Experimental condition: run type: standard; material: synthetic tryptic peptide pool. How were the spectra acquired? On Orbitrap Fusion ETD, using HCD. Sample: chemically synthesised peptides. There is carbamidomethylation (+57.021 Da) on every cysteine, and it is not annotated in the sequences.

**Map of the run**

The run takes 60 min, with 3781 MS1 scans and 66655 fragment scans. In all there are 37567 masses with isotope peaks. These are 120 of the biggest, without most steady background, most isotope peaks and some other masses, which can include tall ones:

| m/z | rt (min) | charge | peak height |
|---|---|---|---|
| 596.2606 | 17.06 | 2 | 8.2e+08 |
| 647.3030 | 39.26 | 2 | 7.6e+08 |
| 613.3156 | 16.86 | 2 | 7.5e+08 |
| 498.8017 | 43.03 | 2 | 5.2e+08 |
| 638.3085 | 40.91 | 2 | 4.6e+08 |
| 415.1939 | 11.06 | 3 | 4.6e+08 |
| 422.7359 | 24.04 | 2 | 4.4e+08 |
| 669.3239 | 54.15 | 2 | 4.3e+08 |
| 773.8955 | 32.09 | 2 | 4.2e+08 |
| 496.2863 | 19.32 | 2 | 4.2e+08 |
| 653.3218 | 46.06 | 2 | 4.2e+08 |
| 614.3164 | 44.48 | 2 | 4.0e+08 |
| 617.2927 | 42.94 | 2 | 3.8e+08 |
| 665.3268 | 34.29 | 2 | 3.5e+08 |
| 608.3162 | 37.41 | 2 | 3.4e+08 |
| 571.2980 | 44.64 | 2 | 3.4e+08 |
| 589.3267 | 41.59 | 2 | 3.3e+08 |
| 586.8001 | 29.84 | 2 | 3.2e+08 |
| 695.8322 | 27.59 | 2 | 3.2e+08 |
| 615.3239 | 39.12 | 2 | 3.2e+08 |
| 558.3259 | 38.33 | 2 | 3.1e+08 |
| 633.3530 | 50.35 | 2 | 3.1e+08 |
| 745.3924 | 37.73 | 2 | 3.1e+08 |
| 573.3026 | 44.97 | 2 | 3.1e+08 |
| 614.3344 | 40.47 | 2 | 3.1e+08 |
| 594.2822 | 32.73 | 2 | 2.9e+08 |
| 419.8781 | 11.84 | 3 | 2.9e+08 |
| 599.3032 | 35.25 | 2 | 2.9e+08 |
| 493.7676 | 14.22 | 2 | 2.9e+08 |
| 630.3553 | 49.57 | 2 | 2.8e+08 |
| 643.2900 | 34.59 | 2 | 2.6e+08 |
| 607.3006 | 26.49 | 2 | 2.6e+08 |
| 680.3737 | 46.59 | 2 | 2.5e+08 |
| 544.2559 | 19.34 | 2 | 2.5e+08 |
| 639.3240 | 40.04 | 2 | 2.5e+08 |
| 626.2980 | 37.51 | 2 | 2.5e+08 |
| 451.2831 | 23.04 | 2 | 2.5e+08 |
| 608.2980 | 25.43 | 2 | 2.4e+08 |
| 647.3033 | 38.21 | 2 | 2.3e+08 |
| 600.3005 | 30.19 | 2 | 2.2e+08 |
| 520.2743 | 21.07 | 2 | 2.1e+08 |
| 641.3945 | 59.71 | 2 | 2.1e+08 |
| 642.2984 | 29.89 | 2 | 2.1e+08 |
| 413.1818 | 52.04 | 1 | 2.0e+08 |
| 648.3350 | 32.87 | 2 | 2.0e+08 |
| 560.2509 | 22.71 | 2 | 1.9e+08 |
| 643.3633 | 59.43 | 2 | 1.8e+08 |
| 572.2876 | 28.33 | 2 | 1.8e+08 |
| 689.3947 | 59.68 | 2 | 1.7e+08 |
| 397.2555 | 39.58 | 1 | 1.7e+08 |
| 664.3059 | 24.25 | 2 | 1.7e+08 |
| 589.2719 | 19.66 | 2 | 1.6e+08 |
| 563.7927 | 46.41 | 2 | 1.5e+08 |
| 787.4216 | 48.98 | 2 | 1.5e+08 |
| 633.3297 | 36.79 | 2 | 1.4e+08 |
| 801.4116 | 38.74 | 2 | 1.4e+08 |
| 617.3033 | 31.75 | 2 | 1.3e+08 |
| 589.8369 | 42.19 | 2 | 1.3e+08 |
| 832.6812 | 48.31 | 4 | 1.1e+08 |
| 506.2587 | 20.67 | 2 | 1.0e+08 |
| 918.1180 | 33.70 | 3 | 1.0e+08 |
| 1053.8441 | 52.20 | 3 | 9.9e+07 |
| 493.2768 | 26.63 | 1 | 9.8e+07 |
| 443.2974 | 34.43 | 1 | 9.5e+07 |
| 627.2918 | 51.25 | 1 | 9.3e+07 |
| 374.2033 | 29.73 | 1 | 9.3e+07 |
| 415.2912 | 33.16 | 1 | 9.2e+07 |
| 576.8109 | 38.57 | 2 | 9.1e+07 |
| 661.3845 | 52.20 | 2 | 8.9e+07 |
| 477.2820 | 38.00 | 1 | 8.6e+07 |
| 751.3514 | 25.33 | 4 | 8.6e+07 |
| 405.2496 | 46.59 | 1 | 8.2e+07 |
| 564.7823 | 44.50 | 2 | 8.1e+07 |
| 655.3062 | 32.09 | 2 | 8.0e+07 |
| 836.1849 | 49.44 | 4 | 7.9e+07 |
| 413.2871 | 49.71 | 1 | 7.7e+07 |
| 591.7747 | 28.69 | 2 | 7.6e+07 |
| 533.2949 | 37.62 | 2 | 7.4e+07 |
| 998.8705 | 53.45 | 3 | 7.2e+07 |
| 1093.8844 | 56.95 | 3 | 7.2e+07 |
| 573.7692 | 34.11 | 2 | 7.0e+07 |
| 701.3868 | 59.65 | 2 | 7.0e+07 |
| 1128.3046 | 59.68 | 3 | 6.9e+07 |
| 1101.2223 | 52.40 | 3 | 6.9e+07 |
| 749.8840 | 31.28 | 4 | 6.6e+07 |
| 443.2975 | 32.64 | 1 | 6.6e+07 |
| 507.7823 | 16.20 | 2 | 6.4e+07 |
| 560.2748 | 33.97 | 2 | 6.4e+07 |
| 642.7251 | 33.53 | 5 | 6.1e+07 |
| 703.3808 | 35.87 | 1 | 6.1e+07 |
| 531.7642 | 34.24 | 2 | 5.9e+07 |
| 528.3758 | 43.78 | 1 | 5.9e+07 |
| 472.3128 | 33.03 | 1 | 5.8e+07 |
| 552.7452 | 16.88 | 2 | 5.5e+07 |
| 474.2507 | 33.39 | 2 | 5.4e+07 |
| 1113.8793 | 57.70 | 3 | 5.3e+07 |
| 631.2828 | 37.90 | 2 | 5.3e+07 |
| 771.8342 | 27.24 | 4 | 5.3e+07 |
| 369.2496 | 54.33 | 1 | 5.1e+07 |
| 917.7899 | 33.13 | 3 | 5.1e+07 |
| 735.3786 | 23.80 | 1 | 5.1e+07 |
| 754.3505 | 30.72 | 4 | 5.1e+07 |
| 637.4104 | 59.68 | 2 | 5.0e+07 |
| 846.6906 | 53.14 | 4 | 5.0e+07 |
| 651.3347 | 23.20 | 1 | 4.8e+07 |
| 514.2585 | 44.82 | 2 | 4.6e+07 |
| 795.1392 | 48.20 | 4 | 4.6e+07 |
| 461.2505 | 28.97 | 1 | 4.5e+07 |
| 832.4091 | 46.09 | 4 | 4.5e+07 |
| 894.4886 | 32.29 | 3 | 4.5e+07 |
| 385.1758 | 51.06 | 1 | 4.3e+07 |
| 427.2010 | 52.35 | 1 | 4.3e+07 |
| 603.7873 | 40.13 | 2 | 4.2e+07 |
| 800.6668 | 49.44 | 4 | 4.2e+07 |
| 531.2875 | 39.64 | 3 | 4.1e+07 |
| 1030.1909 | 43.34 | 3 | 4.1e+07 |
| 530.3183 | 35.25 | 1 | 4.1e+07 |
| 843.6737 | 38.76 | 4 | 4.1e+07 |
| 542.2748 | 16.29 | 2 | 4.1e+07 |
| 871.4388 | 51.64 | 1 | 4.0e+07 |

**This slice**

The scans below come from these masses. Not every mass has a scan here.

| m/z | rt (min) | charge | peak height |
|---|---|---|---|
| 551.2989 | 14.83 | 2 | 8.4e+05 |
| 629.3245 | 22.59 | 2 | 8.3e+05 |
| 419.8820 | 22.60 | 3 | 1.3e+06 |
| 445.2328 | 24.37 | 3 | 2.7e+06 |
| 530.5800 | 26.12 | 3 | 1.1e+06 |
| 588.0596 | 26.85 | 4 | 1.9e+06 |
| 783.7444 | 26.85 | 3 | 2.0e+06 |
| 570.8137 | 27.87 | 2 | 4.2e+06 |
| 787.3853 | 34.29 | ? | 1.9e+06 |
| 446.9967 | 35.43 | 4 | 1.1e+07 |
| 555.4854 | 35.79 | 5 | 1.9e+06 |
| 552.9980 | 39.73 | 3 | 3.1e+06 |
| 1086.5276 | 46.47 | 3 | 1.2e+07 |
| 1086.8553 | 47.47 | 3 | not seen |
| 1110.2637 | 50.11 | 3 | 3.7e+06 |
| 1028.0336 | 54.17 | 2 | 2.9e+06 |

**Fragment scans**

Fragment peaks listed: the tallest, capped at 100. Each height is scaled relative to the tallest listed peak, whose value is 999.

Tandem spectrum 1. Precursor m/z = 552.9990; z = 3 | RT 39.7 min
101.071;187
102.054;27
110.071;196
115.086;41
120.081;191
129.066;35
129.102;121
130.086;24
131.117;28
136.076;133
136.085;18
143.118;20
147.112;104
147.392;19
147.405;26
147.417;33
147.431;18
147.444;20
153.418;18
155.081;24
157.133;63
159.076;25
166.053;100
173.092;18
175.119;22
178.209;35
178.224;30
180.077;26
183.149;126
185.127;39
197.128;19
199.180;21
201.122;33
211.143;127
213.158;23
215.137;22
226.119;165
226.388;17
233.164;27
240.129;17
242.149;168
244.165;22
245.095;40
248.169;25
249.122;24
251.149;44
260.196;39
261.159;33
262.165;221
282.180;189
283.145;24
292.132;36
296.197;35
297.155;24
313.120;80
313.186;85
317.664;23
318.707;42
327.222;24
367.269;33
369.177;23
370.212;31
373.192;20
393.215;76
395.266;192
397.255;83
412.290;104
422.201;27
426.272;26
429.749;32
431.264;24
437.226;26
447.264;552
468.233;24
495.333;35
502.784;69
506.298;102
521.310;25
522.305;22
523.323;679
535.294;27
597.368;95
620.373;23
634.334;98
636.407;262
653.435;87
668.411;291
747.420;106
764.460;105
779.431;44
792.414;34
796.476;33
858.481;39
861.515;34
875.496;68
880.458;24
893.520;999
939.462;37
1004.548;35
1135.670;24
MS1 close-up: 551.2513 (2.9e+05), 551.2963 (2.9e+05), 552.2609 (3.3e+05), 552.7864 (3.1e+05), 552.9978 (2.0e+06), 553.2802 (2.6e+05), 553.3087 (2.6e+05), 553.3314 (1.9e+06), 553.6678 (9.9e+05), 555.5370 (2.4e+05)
Likeliest peptide: PLALQLQPQASLHLK
Assignment confidence: 99%
Explained peaks: {"101.07": "imm Q", "110.07": "imm H", "129.10": "y1-H2O", "130.09": "y1-NH3", "147.11": "y1", "157.13": "int. LA-CO", "159.08": "int. AS", "183.15": "a2", "185.13": "int. LA", "201.12": "int. SL", "211.14": "b2", "226.12": "int. QP", "242.15": "int. LQ", "251.15": "int. LH", "260.20": "y2", "282.18": "b3", "297.16": "int. PQA", "313.19": "int. ALQ", "367.27": "a4", "370.21": "int. QLQ", "395.27": "b4", "397.26": "y3", "426.27": "int. LALQ", "447.26": "y8++", "495.33": "a5", "502.78": "y9-NH3++", "506.30": "b5-NH3", "523.32": "b5", "597.37": "y5", "634.33": "int. PQASLH", "636.41": "b6", "668.41": "y6", "764.46": "b7", "779.43": "y7-NH3", "796.48": "y7", "861.52": "b8", "875.50": "y8-H2O", "893.52": "y8", "1004.55": "y9-NH3"}

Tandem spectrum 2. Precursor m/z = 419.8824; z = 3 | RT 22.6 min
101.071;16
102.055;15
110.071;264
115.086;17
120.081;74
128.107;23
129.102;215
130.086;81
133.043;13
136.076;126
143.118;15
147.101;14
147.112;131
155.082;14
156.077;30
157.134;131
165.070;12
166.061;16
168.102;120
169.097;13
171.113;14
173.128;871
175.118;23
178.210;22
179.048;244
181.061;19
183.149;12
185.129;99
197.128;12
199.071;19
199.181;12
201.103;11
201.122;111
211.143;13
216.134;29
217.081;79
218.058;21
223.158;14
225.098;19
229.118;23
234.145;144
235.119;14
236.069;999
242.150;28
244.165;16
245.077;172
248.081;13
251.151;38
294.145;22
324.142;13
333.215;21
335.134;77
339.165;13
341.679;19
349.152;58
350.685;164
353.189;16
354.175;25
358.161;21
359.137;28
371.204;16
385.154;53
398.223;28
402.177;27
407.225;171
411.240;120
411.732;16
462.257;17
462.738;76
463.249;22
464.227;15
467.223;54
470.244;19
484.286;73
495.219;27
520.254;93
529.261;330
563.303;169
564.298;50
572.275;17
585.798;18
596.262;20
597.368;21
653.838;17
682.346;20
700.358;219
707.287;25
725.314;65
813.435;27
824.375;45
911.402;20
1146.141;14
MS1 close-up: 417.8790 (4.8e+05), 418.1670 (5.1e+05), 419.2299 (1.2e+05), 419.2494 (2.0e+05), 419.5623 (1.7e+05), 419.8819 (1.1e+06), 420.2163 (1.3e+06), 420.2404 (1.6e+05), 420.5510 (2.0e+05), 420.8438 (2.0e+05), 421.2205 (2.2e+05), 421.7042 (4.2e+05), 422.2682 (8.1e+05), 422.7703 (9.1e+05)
Likeliest peptide: SLDEIHTEVSK
Assignment confidence: 99%
Explained peaks: {"102.06": "imm E", "110.07": "imm H", "129.10": "y1-H2O", "130.09": "y1-NH3", "147.11": "y1", "173.13": "a2", "201.12": "b2", "216.13": "y2-H2O", "217.08": "int. DE-CO", "223.16": "int. IH-CO", "229.12": "int. LD", "234.15": "y2", "245.08": "int. DE", "251.15": "int. IH", "333.22": "y3", "339.17": "b6-H2O++", "341.68": "y6-H2O++", "350.69": "y6++", "358.16": "int. LDE", "398.22": "y7-H2O++", "407.23": "y7++", "462.26": "y4", "462.74": "y8-H2O++", "467.22": "int. HTEV", "495.22": "int. DEIH", "520.25": "y9-H2O++", "529.26": "y9++", "563.30": "y5", "564.30": "y5 13C", "585.80": "y10++", "682.35": "y6-H2O", "700.36": "y6", "813.44": "y7"}

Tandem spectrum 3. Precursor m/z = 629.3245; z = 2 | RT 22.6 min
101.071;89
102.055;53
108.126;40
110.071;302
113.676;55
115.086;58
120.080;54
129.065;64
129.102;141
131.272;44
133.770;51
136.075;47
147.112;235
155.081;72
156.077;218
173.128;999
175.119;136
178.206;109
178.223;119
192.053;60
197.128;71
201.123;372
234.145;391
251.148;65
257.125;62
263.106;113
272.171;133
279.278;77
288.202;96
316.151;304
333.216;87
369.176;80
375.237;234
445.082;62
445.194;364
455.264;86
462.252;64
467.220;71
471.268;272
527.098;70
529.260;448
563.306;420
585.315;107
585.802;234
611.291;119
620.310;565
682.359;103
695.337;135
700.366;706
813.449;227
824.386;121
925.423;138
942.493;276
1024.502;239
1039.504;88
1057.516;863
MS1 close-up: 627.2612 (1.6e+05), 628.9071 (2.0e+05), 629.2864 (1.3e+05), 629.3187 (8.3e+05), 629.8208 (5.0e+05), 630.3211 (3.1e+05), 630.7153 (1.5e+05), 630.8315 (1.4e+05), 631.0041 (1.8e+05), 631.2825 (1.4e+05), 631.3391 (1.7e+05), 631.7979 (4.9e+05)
Same neutral mass as scan 2, at another charge and at about the same time. Shared peaks include that scan's y2, y3, y4, y5, y6, y7, y9++ and y10++.
Likeliest peptide: SLDEIHTEVSK
Assignment confidence: 90%
Explained peaks: {"102.06": "imm E", "110.07": "imm H", "129.10": "y1-H2O", "147.11": "y1", "173.13": "a2", "201.12": "b2", "234.15": "y2", "251.15": "int. IH", "316.15": "b3", "333.22": "y3", "445.19": "b4", "462.25": "y4", "467.22": "int. HTEV", "529.26": "y9++", "563.31": "y5", "585.80": "y10++", "620.31": "precursor-H2O++", "682.36": "y6-H2O", "695.34": "b6", "700.37": "y6", "813.45": "y7", "925.42": "b8", "942.49": "y8", "1024.50": "b9", "1039.50": "y9-H2O", "1057.52": "y9"}

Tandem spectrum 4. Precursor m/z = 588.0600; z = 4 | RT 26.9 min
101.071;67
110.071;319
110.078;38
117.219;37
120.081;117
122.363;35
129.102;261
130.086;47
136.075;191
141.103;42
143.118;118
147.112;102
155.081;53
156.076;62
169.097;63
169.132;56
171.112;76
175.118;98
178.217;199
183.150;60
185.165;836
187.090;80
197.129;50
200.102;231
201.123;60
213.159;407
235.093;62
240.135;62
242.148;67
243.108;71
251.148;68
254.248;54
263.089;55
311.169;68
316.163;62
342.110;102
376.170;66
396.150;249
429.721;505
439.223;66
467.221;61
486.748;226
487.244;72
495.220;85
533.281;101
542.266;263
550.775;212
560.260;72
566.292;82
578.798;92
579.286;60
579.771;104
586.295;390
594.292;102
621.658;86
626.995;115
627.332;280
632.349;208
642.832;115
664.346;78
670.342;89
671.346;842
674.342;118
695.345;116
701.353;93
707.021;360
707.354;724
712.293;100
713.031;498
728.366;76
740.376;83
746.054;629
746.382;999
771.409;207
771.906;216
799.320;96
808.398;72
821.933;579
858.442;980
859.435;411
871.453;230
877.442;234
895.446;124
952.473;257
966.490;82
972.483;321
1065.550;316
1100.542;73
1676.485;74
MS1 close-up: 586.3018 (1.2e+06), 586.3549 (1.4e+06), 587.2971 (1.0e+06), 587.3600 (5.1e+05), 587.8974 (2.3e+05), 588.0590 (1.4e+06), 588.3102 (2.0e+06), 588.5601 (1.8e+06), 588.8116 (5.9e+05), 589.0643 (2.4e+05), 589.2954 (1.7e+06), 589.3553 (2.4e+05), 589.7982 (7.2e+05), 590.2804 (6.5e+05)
Likeliest peptide: IVEEHVTSLGLAQNPENQSRK
Assignment confidence: 99%
Explained peaks: {"101.07": "imm Q", "110.07": "imm H", "129.10": "y1-H2O", "130.09": "y1-NH3", "143.12": "int. LG-CO", "147.11": "y1", "171.11": "int. LG", "185.17": "a2", "200.10": "int. AQ", "201.12": "int. VT", "213.16": "b2", "242.15": "int. GLA", "243.11": "int. QN", "251.15": "y4-NH3++", "396.15": "int. EEH", "429.72": "y7++", "439.22": "b8-H2O++", "467.22": "int. EHVT", "486.75": "y8++", "487.24": "y8++ 13C", "495.22": "int. VEEH", "533.28": "b10++", "542.27": "y9-NH3++", "550.78": "y9++", "586.30": "y10++", "627.00": "y17+++", "632.35": "y5", "642.83": "y11++", "671.35": "y12++", "707.35": "b6", "713.03": "y19+++", "746.05": "y20+++", "746.38": "b14++", "771.41": "y14++", "771.91": "y14++ 13C", "808.40": "b7", "821.93": "y15++", "858.44": "y7", "859.44": "b16++", "871.45": "y16++", "877.44": "b8-H2O", "895.45": "b8", "972.48": "y8", "1065.55": "b10", "1100.54": "y9"}

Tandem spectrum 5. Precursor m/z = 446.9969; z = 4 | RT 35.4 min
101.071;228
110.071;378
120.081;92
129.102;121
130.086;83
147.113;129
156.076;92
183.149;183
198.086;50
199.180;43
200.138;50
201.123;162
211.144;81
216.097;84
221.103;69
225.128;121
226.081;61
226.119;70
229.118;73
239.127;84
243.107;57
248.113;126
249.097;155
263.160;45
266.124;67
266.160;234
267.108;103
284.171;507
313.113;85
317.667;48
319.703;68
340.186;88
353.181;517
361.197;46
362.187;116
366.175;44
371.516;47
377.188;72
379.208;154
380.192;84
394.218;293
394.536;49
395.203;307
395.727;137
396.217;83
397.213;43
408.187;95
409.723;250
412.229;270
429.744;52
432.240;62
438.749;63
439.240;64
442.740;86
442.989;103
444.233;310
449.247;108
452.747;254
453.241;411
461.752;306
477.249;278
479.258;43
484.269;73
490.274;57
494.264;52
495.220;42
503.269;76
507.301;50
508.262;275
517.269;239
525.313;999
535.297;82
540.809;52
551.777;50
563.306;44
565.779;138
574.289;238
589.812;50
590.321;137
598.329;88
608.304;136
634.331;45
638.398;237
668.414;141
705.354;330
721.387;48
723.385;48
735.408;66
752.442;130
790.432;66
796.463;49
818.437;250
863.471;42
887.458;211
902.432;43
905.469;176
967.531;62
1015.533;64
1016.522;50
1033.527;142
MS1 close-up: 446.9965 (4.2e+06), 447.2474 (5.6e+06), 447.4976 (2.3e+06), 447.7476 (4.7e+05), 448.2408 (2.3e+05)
Likeliest peptide: PLEHLDLSQNLLQHK
Assignment confidence: 99%
Explained peaks: {"101.07": "imm Q", "110.07": "imm H", "129.10": "y1-H2O", "130.09": "y1-NH3", "147.11": "y1", "183.15": "a2", "198.09": "int. SQ-H2O", "201.12": "int. LS", "211.14": "b2", "216.10": "int. SQ", "229.12": "int. LD", "239.13": "b4++", "243.11": "int. QN", "249.10": "int. EH-H2O", "263.16": "y4++", "266.12": "int. QH", "266.16": "y2-H2O", "267.11": "int. EH", "284.17": "y2", "319.70": "y5++", "340.19": "b3", "353.18": "b6++", "362.19": "int. LEH-H2O", "366.18": "int. HLD", "379.21": "int. LQH", "380.19": "int. LEH", "394.22": "y3-H2O", "395.20": "y3-NH3", "409.72": "b7++", "412.23": "y3", "432.24": "y7-NH3++", "442.74": "precursor-NH3++++", "442.99": "precursor-NH3++++ 13C", "444.23": "b8-H2O++", "449.25": "a4", "453.24": "b8++", "477.25": "b4", "479.26": "int. HLDL", "484.27": "y8++", "495.22": "int. EHLD", "507.30": "y4-H2O", "508.26": "b9-H2O++", "517.27": "b9++", "525.31": "y4", "540.81": "y9++", "563.31": "y14+++", "565.78": "b10-NH3++", "574.29": "b10++", "589.81": "y10-NH3++", "590.32": "b5", "598.33": "y10++", "638.40": "y5", "705.35": "b6", "735.41": "y6-NH3", "752.44": "y6", "818.44": "b7", "863.47": "y7-NH3", "887.46": "b8-H2O", "905.47": "b8", "967.53": "y8", "1033.53": "b9"}

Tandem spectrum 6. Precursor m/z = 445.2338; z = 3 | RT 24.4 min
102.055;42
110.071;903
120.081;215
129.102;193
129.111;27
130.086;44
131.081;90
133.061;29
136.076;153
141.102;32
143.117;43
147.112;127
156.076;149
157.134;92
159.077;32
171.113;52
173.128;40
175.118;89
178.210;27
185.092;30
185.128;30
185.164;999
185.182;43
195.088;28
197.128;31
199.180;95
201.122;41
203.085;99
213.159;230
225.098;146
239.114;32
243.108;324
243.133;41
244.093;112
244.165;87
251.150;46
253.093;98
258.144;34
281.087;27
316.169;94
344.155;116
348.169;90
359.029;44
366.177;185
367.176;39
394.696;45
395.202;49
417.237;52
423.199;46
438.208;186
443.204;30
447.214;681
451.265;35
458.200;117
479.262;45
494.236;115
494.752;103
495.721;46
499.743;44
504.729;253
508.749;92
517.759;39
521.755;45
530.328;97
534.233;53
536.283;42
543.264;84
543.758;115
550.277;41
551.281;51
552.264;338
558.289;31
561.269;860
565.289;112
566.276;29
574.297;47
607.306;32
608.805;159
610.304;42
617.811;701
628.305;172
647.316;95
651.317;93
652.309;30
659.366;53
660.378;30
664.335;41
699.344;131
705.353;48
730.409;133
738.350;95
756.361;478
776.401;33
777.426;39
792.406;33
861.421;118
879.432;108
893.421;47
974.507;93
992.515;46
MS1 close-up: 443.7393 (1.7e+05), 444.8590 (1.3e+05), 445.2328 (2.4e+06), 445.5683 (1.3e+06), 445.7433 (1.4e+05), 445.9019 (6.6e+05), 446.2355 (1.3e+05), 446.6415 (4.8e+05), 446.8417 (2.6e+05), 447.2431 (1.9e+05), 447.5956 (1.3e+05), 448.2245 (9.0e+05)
Likeliest peptide: VLLDHGAGINTHS
Assignment confidence: 99%
Explained peaks: {"110.07": "imm H", "143.12": "int. GI-CO", "171.11": "int. GI", "185.16": "a2", "195.09": "int. HG", "213.16": "b2", "225.10": "y2-H2O", "239.11": "int. TH", "243.11": "y2", "253.09": "int. DH", "344.16": "y3", "366.18": "int. LDH", "367.18": "int. LDH 13C", "423.20": "int. LDHG", "438.21": "y9-H2O++", "447.21": "y9++", "458.20": "y4", "479.26": "int. LLDH", "495.72": "y10-H2O++", "504.73": "y10++", "552.26": "y11-H2O++", "561.27": "y11++", "608.81": "y12-H2O++", "617.81": "y12++", "628.31": "y6", "699.34": "y7", "738.35": "y8-H2O", "756.36": "y8", "893.42": "y9"}

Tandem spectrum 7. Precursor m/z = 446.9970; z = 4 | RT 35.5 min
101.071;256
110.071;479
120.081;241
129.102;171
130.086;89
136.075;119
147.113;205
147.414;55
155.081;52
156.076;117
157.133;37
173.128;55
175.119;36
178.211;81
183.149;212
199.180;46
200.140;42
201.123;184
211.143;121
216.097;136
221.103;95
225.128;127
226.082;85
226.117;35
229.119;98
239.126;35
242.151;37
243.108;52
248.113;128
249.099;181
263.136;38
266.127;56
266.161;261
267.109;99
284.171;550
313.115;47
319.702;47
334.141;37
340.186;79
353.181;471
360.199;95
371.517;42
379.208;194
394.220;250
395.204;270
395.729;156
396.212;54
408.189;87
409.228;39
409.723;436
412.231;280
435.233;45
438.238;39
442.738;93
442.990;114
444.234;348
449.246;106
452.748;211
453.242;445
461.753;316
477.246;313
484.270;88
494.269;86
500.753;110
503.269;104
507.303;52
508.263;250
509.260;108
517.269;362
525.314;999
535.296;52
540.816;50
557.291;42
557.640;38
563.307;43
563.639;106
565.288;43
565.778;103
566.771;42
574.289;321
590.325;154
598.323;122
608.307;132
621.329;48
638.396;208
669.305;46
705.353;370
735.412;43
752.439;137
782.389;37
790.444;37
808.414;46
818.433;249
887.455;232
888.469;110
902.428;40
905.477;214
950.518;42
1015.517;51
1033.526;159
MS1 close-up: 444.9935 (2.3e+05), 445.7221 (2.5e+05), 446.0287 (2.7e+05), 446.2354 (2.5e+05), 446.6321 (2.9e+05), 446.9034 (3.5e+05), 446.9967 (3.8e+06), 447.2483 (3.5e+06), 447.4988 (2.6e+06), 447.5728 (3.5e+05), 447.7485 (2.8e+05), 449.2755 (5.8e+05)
The same precursor as scan 5 and at about the same time. Recurring here: scan 5's y4, y5, y5++, y6, y8++, y9++, y10++ and y14+++.
Likeliest peptide: PLEHLDLSQNLLQHK
Assignment confidence: 99%
Explained peaks: {"101.07": "imm Q", "110.07": "imm H", "129.10": "y1-H2O", "130.09": "y1-NH3", "147.11": "y1", "173.13": "int. LS-CO", "183.15": "a2", "201.12": "int. LS", "211.14": "b2", "216.10": "int. SQ", "229.12": "int. LD", "239.13": "b4++", "242.15": "int. LQ", "243.11": "int. QN", "249.10": "int. EH-H2O", "266.13": "int. QH", "266.16": "y2-H2O", "267.11": "int. EH", "284.17": "y2", "319.70": "y5++", "340.19": "b3", "353.18": "b6++", "379.21": "int. LQH", "394.22": "y3-H2O", "395.20": "y3-NH3", "396.21": "y3-NH3 13C", "409.72": "b7++", "412.23": "y3", "442.74": "precursor-NH3++++", "442.99": "precursor-NH3++++ 13C", "444.23": "b8-H2O++", "449.25": "a4", "453.24": "b8++", "477.25": "b4", "484.27": "y8++", "507.30": "y4-H2O", "508.26": "b9-H2O++", "517.27": "b9++", "525.31": "y4", "540.82": "y9++", "563.31": "y14+++", "565.29": "b10-H2O++", "565.78": "b10-NH3++", "574.29": "b10++", "590.33": "b5", "598.32": "y10++", "638.40": "y5", "705.35": "b6", "735.41": "y6-NH3", "752.44": "y6", "790.44": "a7", "818.43": "b7", "887.46": "b8-H2O", "888.47": "b8-H2O 13C", "905.48": "b8", "1015.52": "b9-H2O", "1033.53": "b9"}

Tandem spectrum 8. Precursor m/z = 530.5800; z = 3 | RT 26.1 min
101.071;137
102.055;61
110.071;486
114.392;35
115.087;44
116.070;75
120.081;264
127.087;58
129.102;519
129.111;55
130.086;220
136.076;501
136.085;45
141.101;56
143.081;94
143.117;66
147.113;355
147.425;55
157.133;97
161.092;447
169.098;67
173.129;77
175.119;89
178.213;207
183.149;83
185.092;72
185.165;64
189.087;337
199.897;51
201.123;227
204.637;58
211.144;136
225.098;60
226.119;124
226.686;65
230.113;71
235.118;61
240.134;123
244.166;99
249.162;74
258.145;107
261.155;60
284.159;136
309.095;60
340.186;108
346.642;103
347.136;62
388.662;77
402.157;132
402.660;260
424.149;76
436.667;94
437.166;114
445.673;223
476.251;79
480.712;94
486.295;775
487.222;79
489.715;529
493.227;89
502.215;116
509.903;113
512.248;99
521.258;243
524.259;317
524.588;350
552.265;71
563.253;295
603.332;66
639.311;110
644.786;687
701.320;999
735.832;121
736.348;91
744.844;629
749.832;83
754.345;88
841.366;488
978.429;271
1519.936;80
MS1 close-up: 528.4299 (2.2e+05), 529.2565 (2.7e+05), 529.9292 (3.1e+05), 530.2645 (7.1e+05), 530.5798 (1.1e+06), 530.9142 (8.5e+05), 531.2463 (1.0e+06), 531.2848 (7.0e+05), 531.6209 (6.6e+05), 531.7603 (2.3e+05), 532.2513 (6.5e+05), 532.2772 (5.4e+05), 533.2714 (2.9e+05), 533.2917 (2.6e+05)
Likeliest peptide: TSLYFHSDYSQNK
Assignment confidence: 99%
Explained peaks: {"101.07": "imm Q", "110.07": "imm H", "120.08": "imm F", "129.10": "y1-H2O", "130.09": "y1-NH3", "136.08": "imm Y", "147.11": "y1", "161.09": "a2", "173.13": "int. SL-CO", "189.09": "b2", "201.12": "int. SL", "225.10": "int. HS", "230.11": "y4-NH3++", "261.16": "y2", "284.16": "b3-H2O", "476.25": "y4", "480.71": "y8-H2O++", "489.72": "y8++", "563.25": "y9++", "639.31": "y5", "644.79": "y10++", "701.32": "y11++", "735.83": "y12-H2O++", "744.84": "y12++", "754.35": "y6", "841.37": "y7", "978.43": "y8"}

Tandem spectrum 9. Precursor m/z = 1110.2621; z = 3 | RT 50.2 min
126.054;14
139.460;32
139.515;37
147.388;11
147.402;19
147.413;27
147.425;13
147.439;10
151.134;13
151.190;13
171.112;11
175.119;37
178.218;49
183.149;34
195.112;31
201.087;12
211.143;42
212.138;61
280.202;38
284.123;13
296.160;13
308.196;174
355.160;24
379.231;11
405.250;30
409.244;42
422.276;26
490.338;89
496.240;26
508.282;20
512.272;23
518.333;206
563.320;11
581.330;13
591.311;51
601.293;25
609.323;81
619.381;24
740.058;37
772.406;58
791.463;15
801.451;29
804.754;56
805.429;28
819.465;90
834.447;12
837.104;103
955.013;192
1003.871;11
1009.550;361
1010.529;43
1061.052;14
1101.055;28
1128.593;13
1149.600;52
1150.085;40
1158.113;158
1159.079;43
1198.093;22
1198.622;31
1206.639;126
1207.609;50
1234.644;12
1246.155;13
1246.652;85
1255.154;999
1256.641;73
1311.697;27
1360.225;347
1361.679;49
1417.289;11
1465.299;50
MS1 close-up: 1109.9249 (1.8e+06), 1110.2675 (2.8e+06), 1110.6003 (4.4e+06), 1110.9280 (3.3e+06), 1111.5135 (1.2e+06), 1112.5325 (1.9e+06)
Likeliest peptide: AETPPLPIPPPPPDIQPLERYWAAHQQLR at M+1
Assignment confidence: 90%
Explained peaks: {"175.12": "y1", "183.15": "int. PL-CO", "195.11": "int. PP", "201.09": "b2", "211.14": "int. PL", "284.12": "b3-H2O", "296.16": "int. TPP", "308.20": "int. PPL", "405.25": "int. PPLP", "409.24": "int. TPPL", "496.24": "b5", "518.33": "int. PPLPI", "581.33": "a6", "591.31": "b6-H2O", "601.29": "int. PPPPPD", "609.32": "b6", "791.46": "a8", "801.45": "b8-H2O", "819.47": "b8", "834.45": "y13++", "955.01": "y15++", "1009.55": "y26+++", "1061.05": "y17++", "1101.06": "y18-NH3++", "1149.60": "y19-NH3++", "1150.09": "y19-NH3++ 13C", "1158.11": "y19++", "1206.64": "y20++", "1246.16": "y21-H2O++", "1246.65": "y21-NH3++", "1255.15": "y21++", "1311.70": "y22++", "1360.23": "y23++", "1465.30": "y25++"}

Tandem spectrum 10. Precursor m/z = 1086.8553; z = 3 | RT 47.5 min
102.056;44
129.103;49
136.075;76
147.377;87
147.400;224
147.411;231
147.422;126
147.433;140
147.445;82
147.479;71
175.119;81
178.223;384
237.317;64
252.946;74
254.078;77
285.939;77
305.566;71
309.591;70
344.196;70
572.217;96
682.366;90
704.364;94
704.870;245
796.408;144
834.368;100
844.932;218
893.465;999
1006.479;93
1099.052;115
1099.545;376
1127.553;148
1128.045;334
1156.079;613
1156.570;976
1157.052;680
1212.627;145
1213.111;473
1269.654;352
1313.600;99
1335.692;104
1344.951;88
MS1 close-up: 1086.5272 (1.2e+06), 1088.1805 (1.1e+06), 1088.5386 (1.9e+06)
Likeliest peptide: ETTEEMLLGGPGQ(+0.98)EPPPSPSLDDYVRSISR
Assignment confidence: 85%
Runners-up: another sequence or form, probability 15%
Explained peaks: {"102.06": "a1", "136.08": "imm Y", "175.12": "y1", "572.22": "b5-H2O", "704.36": "y12++", "796.41": "y14++", "834.37": "b7", "844.93": "y15++", "893.47": "y16++", "1099.55": "y20++", "1128.05": "y21++", "1156.57": "y22++", "1213.11": "y23++", "1269.65": "y24++"}

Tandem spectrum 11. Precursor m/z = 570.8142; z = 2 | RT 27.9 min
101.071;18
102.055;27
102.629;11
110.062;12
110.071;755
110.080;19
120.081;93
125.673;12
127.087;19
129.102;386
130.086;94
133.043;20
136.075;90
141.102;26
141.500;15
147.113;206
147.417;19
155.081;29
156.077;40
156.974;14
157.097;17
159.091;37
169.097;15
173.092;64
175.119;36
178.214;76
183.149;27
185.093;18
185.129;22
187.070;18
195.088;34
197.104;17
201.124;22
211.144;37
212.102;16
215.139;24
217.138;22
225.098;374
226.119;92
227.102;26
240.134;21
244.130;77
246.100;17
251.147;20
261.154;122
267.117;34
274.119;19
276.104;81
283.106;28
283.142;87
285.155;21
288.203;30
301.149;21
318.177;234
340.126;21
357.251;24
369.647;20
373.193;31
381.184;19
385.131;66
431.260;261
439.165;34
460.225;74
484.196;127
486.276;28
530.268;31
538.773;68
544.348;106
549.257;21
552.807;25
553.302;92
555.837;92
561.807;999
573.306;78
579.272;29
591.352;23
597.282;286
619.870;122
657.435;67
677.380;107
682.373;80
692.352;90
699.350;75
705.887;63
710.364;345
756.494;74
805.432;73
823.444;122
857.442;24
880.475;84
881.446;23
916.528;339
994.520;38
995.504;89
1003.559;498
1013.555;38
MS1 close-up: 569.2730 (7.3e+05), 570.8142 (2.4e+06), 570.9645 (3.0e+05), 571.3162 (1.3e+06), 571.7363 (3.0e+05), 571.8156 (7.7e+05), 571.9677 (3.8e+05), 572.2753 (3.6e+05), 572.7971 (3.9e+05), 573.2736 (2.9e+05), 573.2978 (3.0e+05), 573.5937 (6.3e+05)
Likeliest peptide: HSCVLILGNK
Assignment confidence: 99%
Explained peaks: {"110.07": "imm H", "129.10": "y1-H2O", "130.09": "y1-NH3", "133.04": "imm C(cam)", "147.11": "y1", "197.10": "a2", "225.10": "b2", "244.13": "y2-NH3", "261.15": "y2", "285.16": "int. LGN", "301.15": "y3-NH3", "318.18": "y3", "373.19": "int. CVL", "385.13": "b3", "431.26": "y4", "460.23": "int. SCVL", "484.20": "b4", "486.28": "int. CVLI", "544.35": "y5", "561.81": "precursor-H2O++", "579.27": "b5-H2O", "597.28": "b5", "657.44": "y6", "682.37": "a6", "692.35": "b6-H2O", "710.36": "b6", "756.49": "y7", "805.43": "b7-H2O", "823.44": "b7", "880.48": "b8", "916.53": "y8", "994.52": "b9", "1003.56": "y9"}

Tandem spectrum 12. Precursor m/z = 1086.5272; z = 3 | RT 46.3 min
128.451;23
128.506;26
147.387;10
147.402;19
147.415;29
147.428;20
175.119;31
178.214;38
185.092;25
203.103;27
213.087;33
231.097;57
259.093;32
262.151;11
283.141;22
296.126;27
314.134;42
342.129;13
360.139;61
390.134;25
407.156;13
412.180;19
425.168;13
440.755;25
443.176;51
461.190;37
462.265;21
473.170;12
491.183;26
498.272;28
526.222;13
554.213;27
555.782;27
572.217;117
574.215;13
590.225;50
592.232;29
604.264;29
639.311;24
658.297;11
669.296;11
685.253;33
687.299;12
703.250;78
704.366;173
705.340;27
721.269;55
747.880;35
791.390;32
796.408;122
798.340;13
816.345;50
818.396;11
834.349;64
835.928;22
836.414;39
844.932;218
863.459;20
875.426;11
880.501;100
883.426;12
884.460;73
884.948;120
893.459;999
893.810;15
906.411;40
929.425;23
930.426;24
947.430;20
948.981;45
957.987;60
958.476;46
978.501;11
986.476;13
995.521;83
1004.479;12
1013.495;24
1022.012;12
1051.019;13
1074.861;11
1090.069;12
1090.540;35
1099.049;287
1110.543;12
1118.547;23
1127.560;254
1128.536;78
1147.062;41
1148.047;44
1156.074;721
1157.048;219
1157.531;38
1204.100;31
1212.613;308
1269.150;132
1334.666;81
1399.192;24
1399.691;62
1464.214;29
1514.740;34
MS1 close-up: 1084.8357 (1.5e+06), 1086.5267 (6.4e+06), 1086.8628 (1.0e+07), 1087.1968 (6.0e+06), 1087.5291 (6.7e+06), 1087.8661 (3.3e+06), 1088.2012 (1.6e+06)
Compared with scan 10, the neutral mass is about 0.98 Da lighter. Recurring here: scan 10's b7, y1, y12++, y14++, y15++ and y16++. Shifted by that mass, divided by the ion's charge: that scan's y20++ to 1099.05, y21++ to 1127.56, y22++ to 1156.07, y23++ to 1212.61, y24++ to 1269.15.
Likeliest peptide: ETTEEMLLGGPGQEPPPSPSLDDYVRSISR
Assignment confidence: 99%
Explained peaks: {"175.12": "y1", "185.09": "int. PS", "203.10": "a2", "213.09": "b2-H2O", "231.10": "b2", "259.09": "int. EE", "262.15": "y2", "283.14": "int. PGQ", "314.13": "b3-H2O", "342.13": "int. TEE-H2O", "360.14": "int. TEE", "390.13": "int. EEM", "412.18": "int. PGQE", "440.76": "y7++", "443.18": "b4-H2O", "461.19": "b4", "462.27": "y4", "491.18": "int. TEEM", "498.27": "y8++", "555.78": "y9++", "572.22": "b5-H2O", "590.23": "b5", "703.25": "b6-H2O", "704.37": "y12++", "721.27": "b6", "747.88": "y13++", "796.41": "y14++", "816.35": "b7-H2O", "834.35": "b7", "835.93": "y15-H2O++", "836.41": "y15-NH3++", "844.93": "y15++", "863.46": "y7-NH3", "880.50": "y7", "884.46": "y16-H2O++", "884.95": "y16-NH3++", "893.46": "y16++", "929.43": "b8-H2O", "930.43": "b8-H2O 13C", "947.43": "b8", "948.98": "y17-H2O++", "957.99": "y17++", "958.48": "y17++ 13C", "978.50": "y8-NH3", "995.52": "y8", "1013.50": "y18-NH3++", "1022.01": "y18++", "1090.54": "y20-NH3++", "1099.05": "y20++", "1110.54": "y9", "1118.55": "y21-H2O++", "1127.56": "y21++", "1147.06": "y22-H2O++", "1156.07": "y22++", "1204.10": "y23-NH3++", "1212.61": "y23++", "1269.15": "y24++", "1334.67": "y25++", "1399.19": "y26++", "1399.69": "y26++ 13C"}

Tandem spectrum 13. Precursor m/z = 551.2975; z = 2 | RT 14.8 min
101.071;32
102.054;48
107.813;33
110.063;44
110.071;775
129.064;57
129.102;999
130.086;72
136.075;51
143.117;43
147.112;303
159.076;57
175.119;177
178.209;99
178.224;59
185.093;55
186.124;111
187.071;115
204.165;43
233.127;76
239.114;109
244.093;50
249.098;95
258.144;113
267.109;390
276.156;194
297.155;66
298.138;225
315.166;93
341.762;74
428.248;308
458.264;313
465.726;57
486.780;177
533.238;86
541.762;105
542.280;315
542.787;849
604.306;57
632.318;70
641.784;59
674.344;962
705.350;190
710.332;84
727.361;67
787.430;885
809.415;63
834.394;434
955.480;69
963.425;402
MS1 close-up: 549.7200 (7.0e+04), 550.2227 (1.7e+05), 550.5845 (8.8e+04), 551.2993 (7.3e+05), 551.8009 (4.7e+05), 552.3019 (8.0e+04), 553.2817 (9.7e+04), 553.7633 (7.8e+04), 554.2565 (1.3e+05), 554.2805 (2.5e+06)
Likeliest peptide: EGKIGNQVEK
Assignment confidence: 99%
Explained peaks: {"101.07": "imm Q", "102.05": "a1", "129.10": "y1-H2O", "130.09": "y1-NH3", "147.11": "y1", "159.08": "a2", "186.12": "int. GK", "187.07": "b2", "258.14": "y2-H2O", "276.16": "y2", "297.16": "b3-H2O", "298.14": "b3-NH3", "315.17": "b3", "428.25": "b4", "458.26": "y8++", "486.78": "y9++", "542.79": "precursor-NH3++", "674.34": "y6", "710.33": "b7-NH3", "727.36": "b7", "787.43": "y7", "809.42": "b8-NH3", "955.48": "b9"}

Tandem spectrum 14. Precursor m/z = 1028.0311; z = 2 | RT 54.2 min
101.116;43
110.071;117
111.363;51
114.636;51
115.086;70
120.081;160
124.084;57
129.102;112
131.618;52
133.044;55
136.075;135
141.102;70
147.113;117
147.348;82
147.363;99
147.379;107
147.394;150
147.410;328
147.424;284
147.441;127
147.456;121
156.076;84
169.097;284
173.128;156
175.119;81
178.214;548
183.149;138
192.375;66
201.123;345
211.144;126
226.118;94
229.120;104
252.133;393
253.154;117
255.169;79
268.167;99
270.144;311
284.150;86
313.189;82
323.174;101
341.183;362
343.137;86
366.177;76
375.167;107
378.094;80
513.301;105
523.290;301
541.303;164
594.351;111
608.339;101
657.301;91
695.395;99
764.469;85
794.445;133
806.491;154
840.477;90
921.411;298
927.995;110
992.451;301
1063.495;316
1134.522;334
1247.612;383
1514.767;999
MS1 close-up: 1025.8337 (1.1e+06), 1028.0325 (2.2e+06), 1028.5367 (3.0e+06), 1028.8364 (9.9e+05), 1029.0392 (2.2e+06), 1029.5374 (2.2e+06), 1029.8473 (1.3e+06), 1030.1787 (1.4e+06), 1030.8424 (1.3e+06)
Likeliest peptide: LSPATAPAVLAAATYLQMEH
Assignment confidence: 90%
Explained peaks: {"110.07": "imm H", "136.08": "imm Y", "156.08": "y1", "173.13": "a2", "201.12": "b2", "252.13": "int. PAT-H2O", "268.17": "int. PAV", "270.14": "int. PAT", "341.18": "int. PATA", "513.30": "a6", "523.29": "b6-H2O", "541.30": "b6", "657.30": "y5", "921.41": "y7", "992.45": "y8", "1063.50": "y9", "1134.52": "y10", "1247.61": "y11", "1514.77": "y14"}

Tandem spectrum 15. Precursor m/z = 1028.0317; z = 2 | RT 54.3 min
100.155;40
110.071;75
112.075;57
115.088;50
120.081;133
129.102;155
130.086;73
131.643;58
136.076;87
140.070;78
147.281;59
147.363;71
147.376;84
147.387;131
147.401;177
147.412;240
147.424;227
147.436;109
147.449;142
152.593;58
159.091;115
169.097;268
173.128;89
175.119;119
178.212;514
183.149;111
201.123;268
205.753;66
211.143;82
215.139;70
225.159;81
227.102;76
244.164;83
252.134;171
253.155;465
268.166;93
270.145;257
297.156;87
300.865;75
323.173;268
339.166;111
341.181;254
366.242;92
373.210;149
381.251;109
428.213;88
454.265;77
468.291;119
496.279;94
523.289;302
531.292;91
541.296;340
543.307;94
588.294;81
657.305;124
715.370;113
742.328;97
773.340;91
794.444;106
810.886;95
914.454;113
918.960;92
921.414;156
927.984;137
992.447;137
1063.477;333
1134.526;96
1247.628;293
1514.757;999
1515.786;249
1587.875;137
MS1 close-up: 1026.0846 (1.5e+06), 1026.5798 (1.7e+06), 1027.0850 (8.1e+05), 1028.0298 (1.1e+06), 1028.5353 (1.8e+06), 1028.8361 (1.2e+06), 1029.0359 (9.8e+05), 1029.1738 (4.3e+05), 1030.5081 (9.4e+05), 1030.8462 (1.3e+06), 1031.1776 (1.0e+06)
The same precursor as scan 14 and at about the same time. The peaks in common include scan 14's b6, y5, y7, y8, y9, y10, y11 and y14.
Likeliest peptide: LSPATAPAVLAAATYLQMEH
Assignment confidence: 90%
Explained peaks: {"110.07": "imm H", "136.08": "imm Y", "173.13": "a2", "201.12": "b2", "252.13": "int. PAT-H2O", "268.17": "int. PAV", "270.15": "int. PAT", "341.18": "int. PATA", "381.25": "int. PAVL", "523.29": "b6-H2O", "541.30": "b6", "657.31": "y5", "918.96": "y18-H2O++", "921.41": "y7", "927.98": "y18++", "992.45": "y8", "1063.48": "y9", "1134.53": "y10", "1247.63": "y11", "1514.76": "y14", "1515.79": "y14 13C"}

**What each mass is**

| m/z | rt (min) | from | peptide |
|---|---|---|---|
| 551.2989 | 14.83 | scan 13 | EGKIGNQVEK |
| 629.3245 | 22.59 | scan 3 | SLDEIHTEVSK |
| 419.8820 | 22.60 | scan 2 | SLDEIHTEVSK |
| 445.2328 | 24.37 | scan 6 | VLLDHGAGINTHS |
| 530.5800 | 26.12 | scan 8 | TSLYFHSDYSQNK |
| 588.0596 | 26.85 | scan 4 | IVEEHVTSLGLAQNPENQSRK |
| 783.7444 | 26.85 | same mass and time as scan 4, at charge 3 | IVEEHVTSLGLAQNPENQSRK |
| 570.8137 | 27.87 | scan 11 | HSCVLILGNK |
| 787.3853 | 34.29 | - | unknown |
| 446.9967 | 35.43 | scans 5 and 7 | PLEHLDLSQNLLQHK |
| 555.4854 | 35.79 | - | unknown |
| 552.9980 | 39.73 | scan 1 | PLALQLQPQASLHLK |
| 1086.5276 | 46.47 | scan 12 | ETTEEMLLGGPGQEPPPSPSLDDYVRSISR |
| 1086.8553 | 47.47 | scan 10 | ETTEEMLLGGPGQ(+0.98)EPPPSPSLDDYVRSISR |
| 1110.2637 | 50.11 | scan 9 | AETPPLPIPPPPPDIQPLERYWAAHQQLR at M+1 |
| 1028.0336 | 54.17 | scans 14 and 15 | LSPATAPAVLAAATYLQMEH |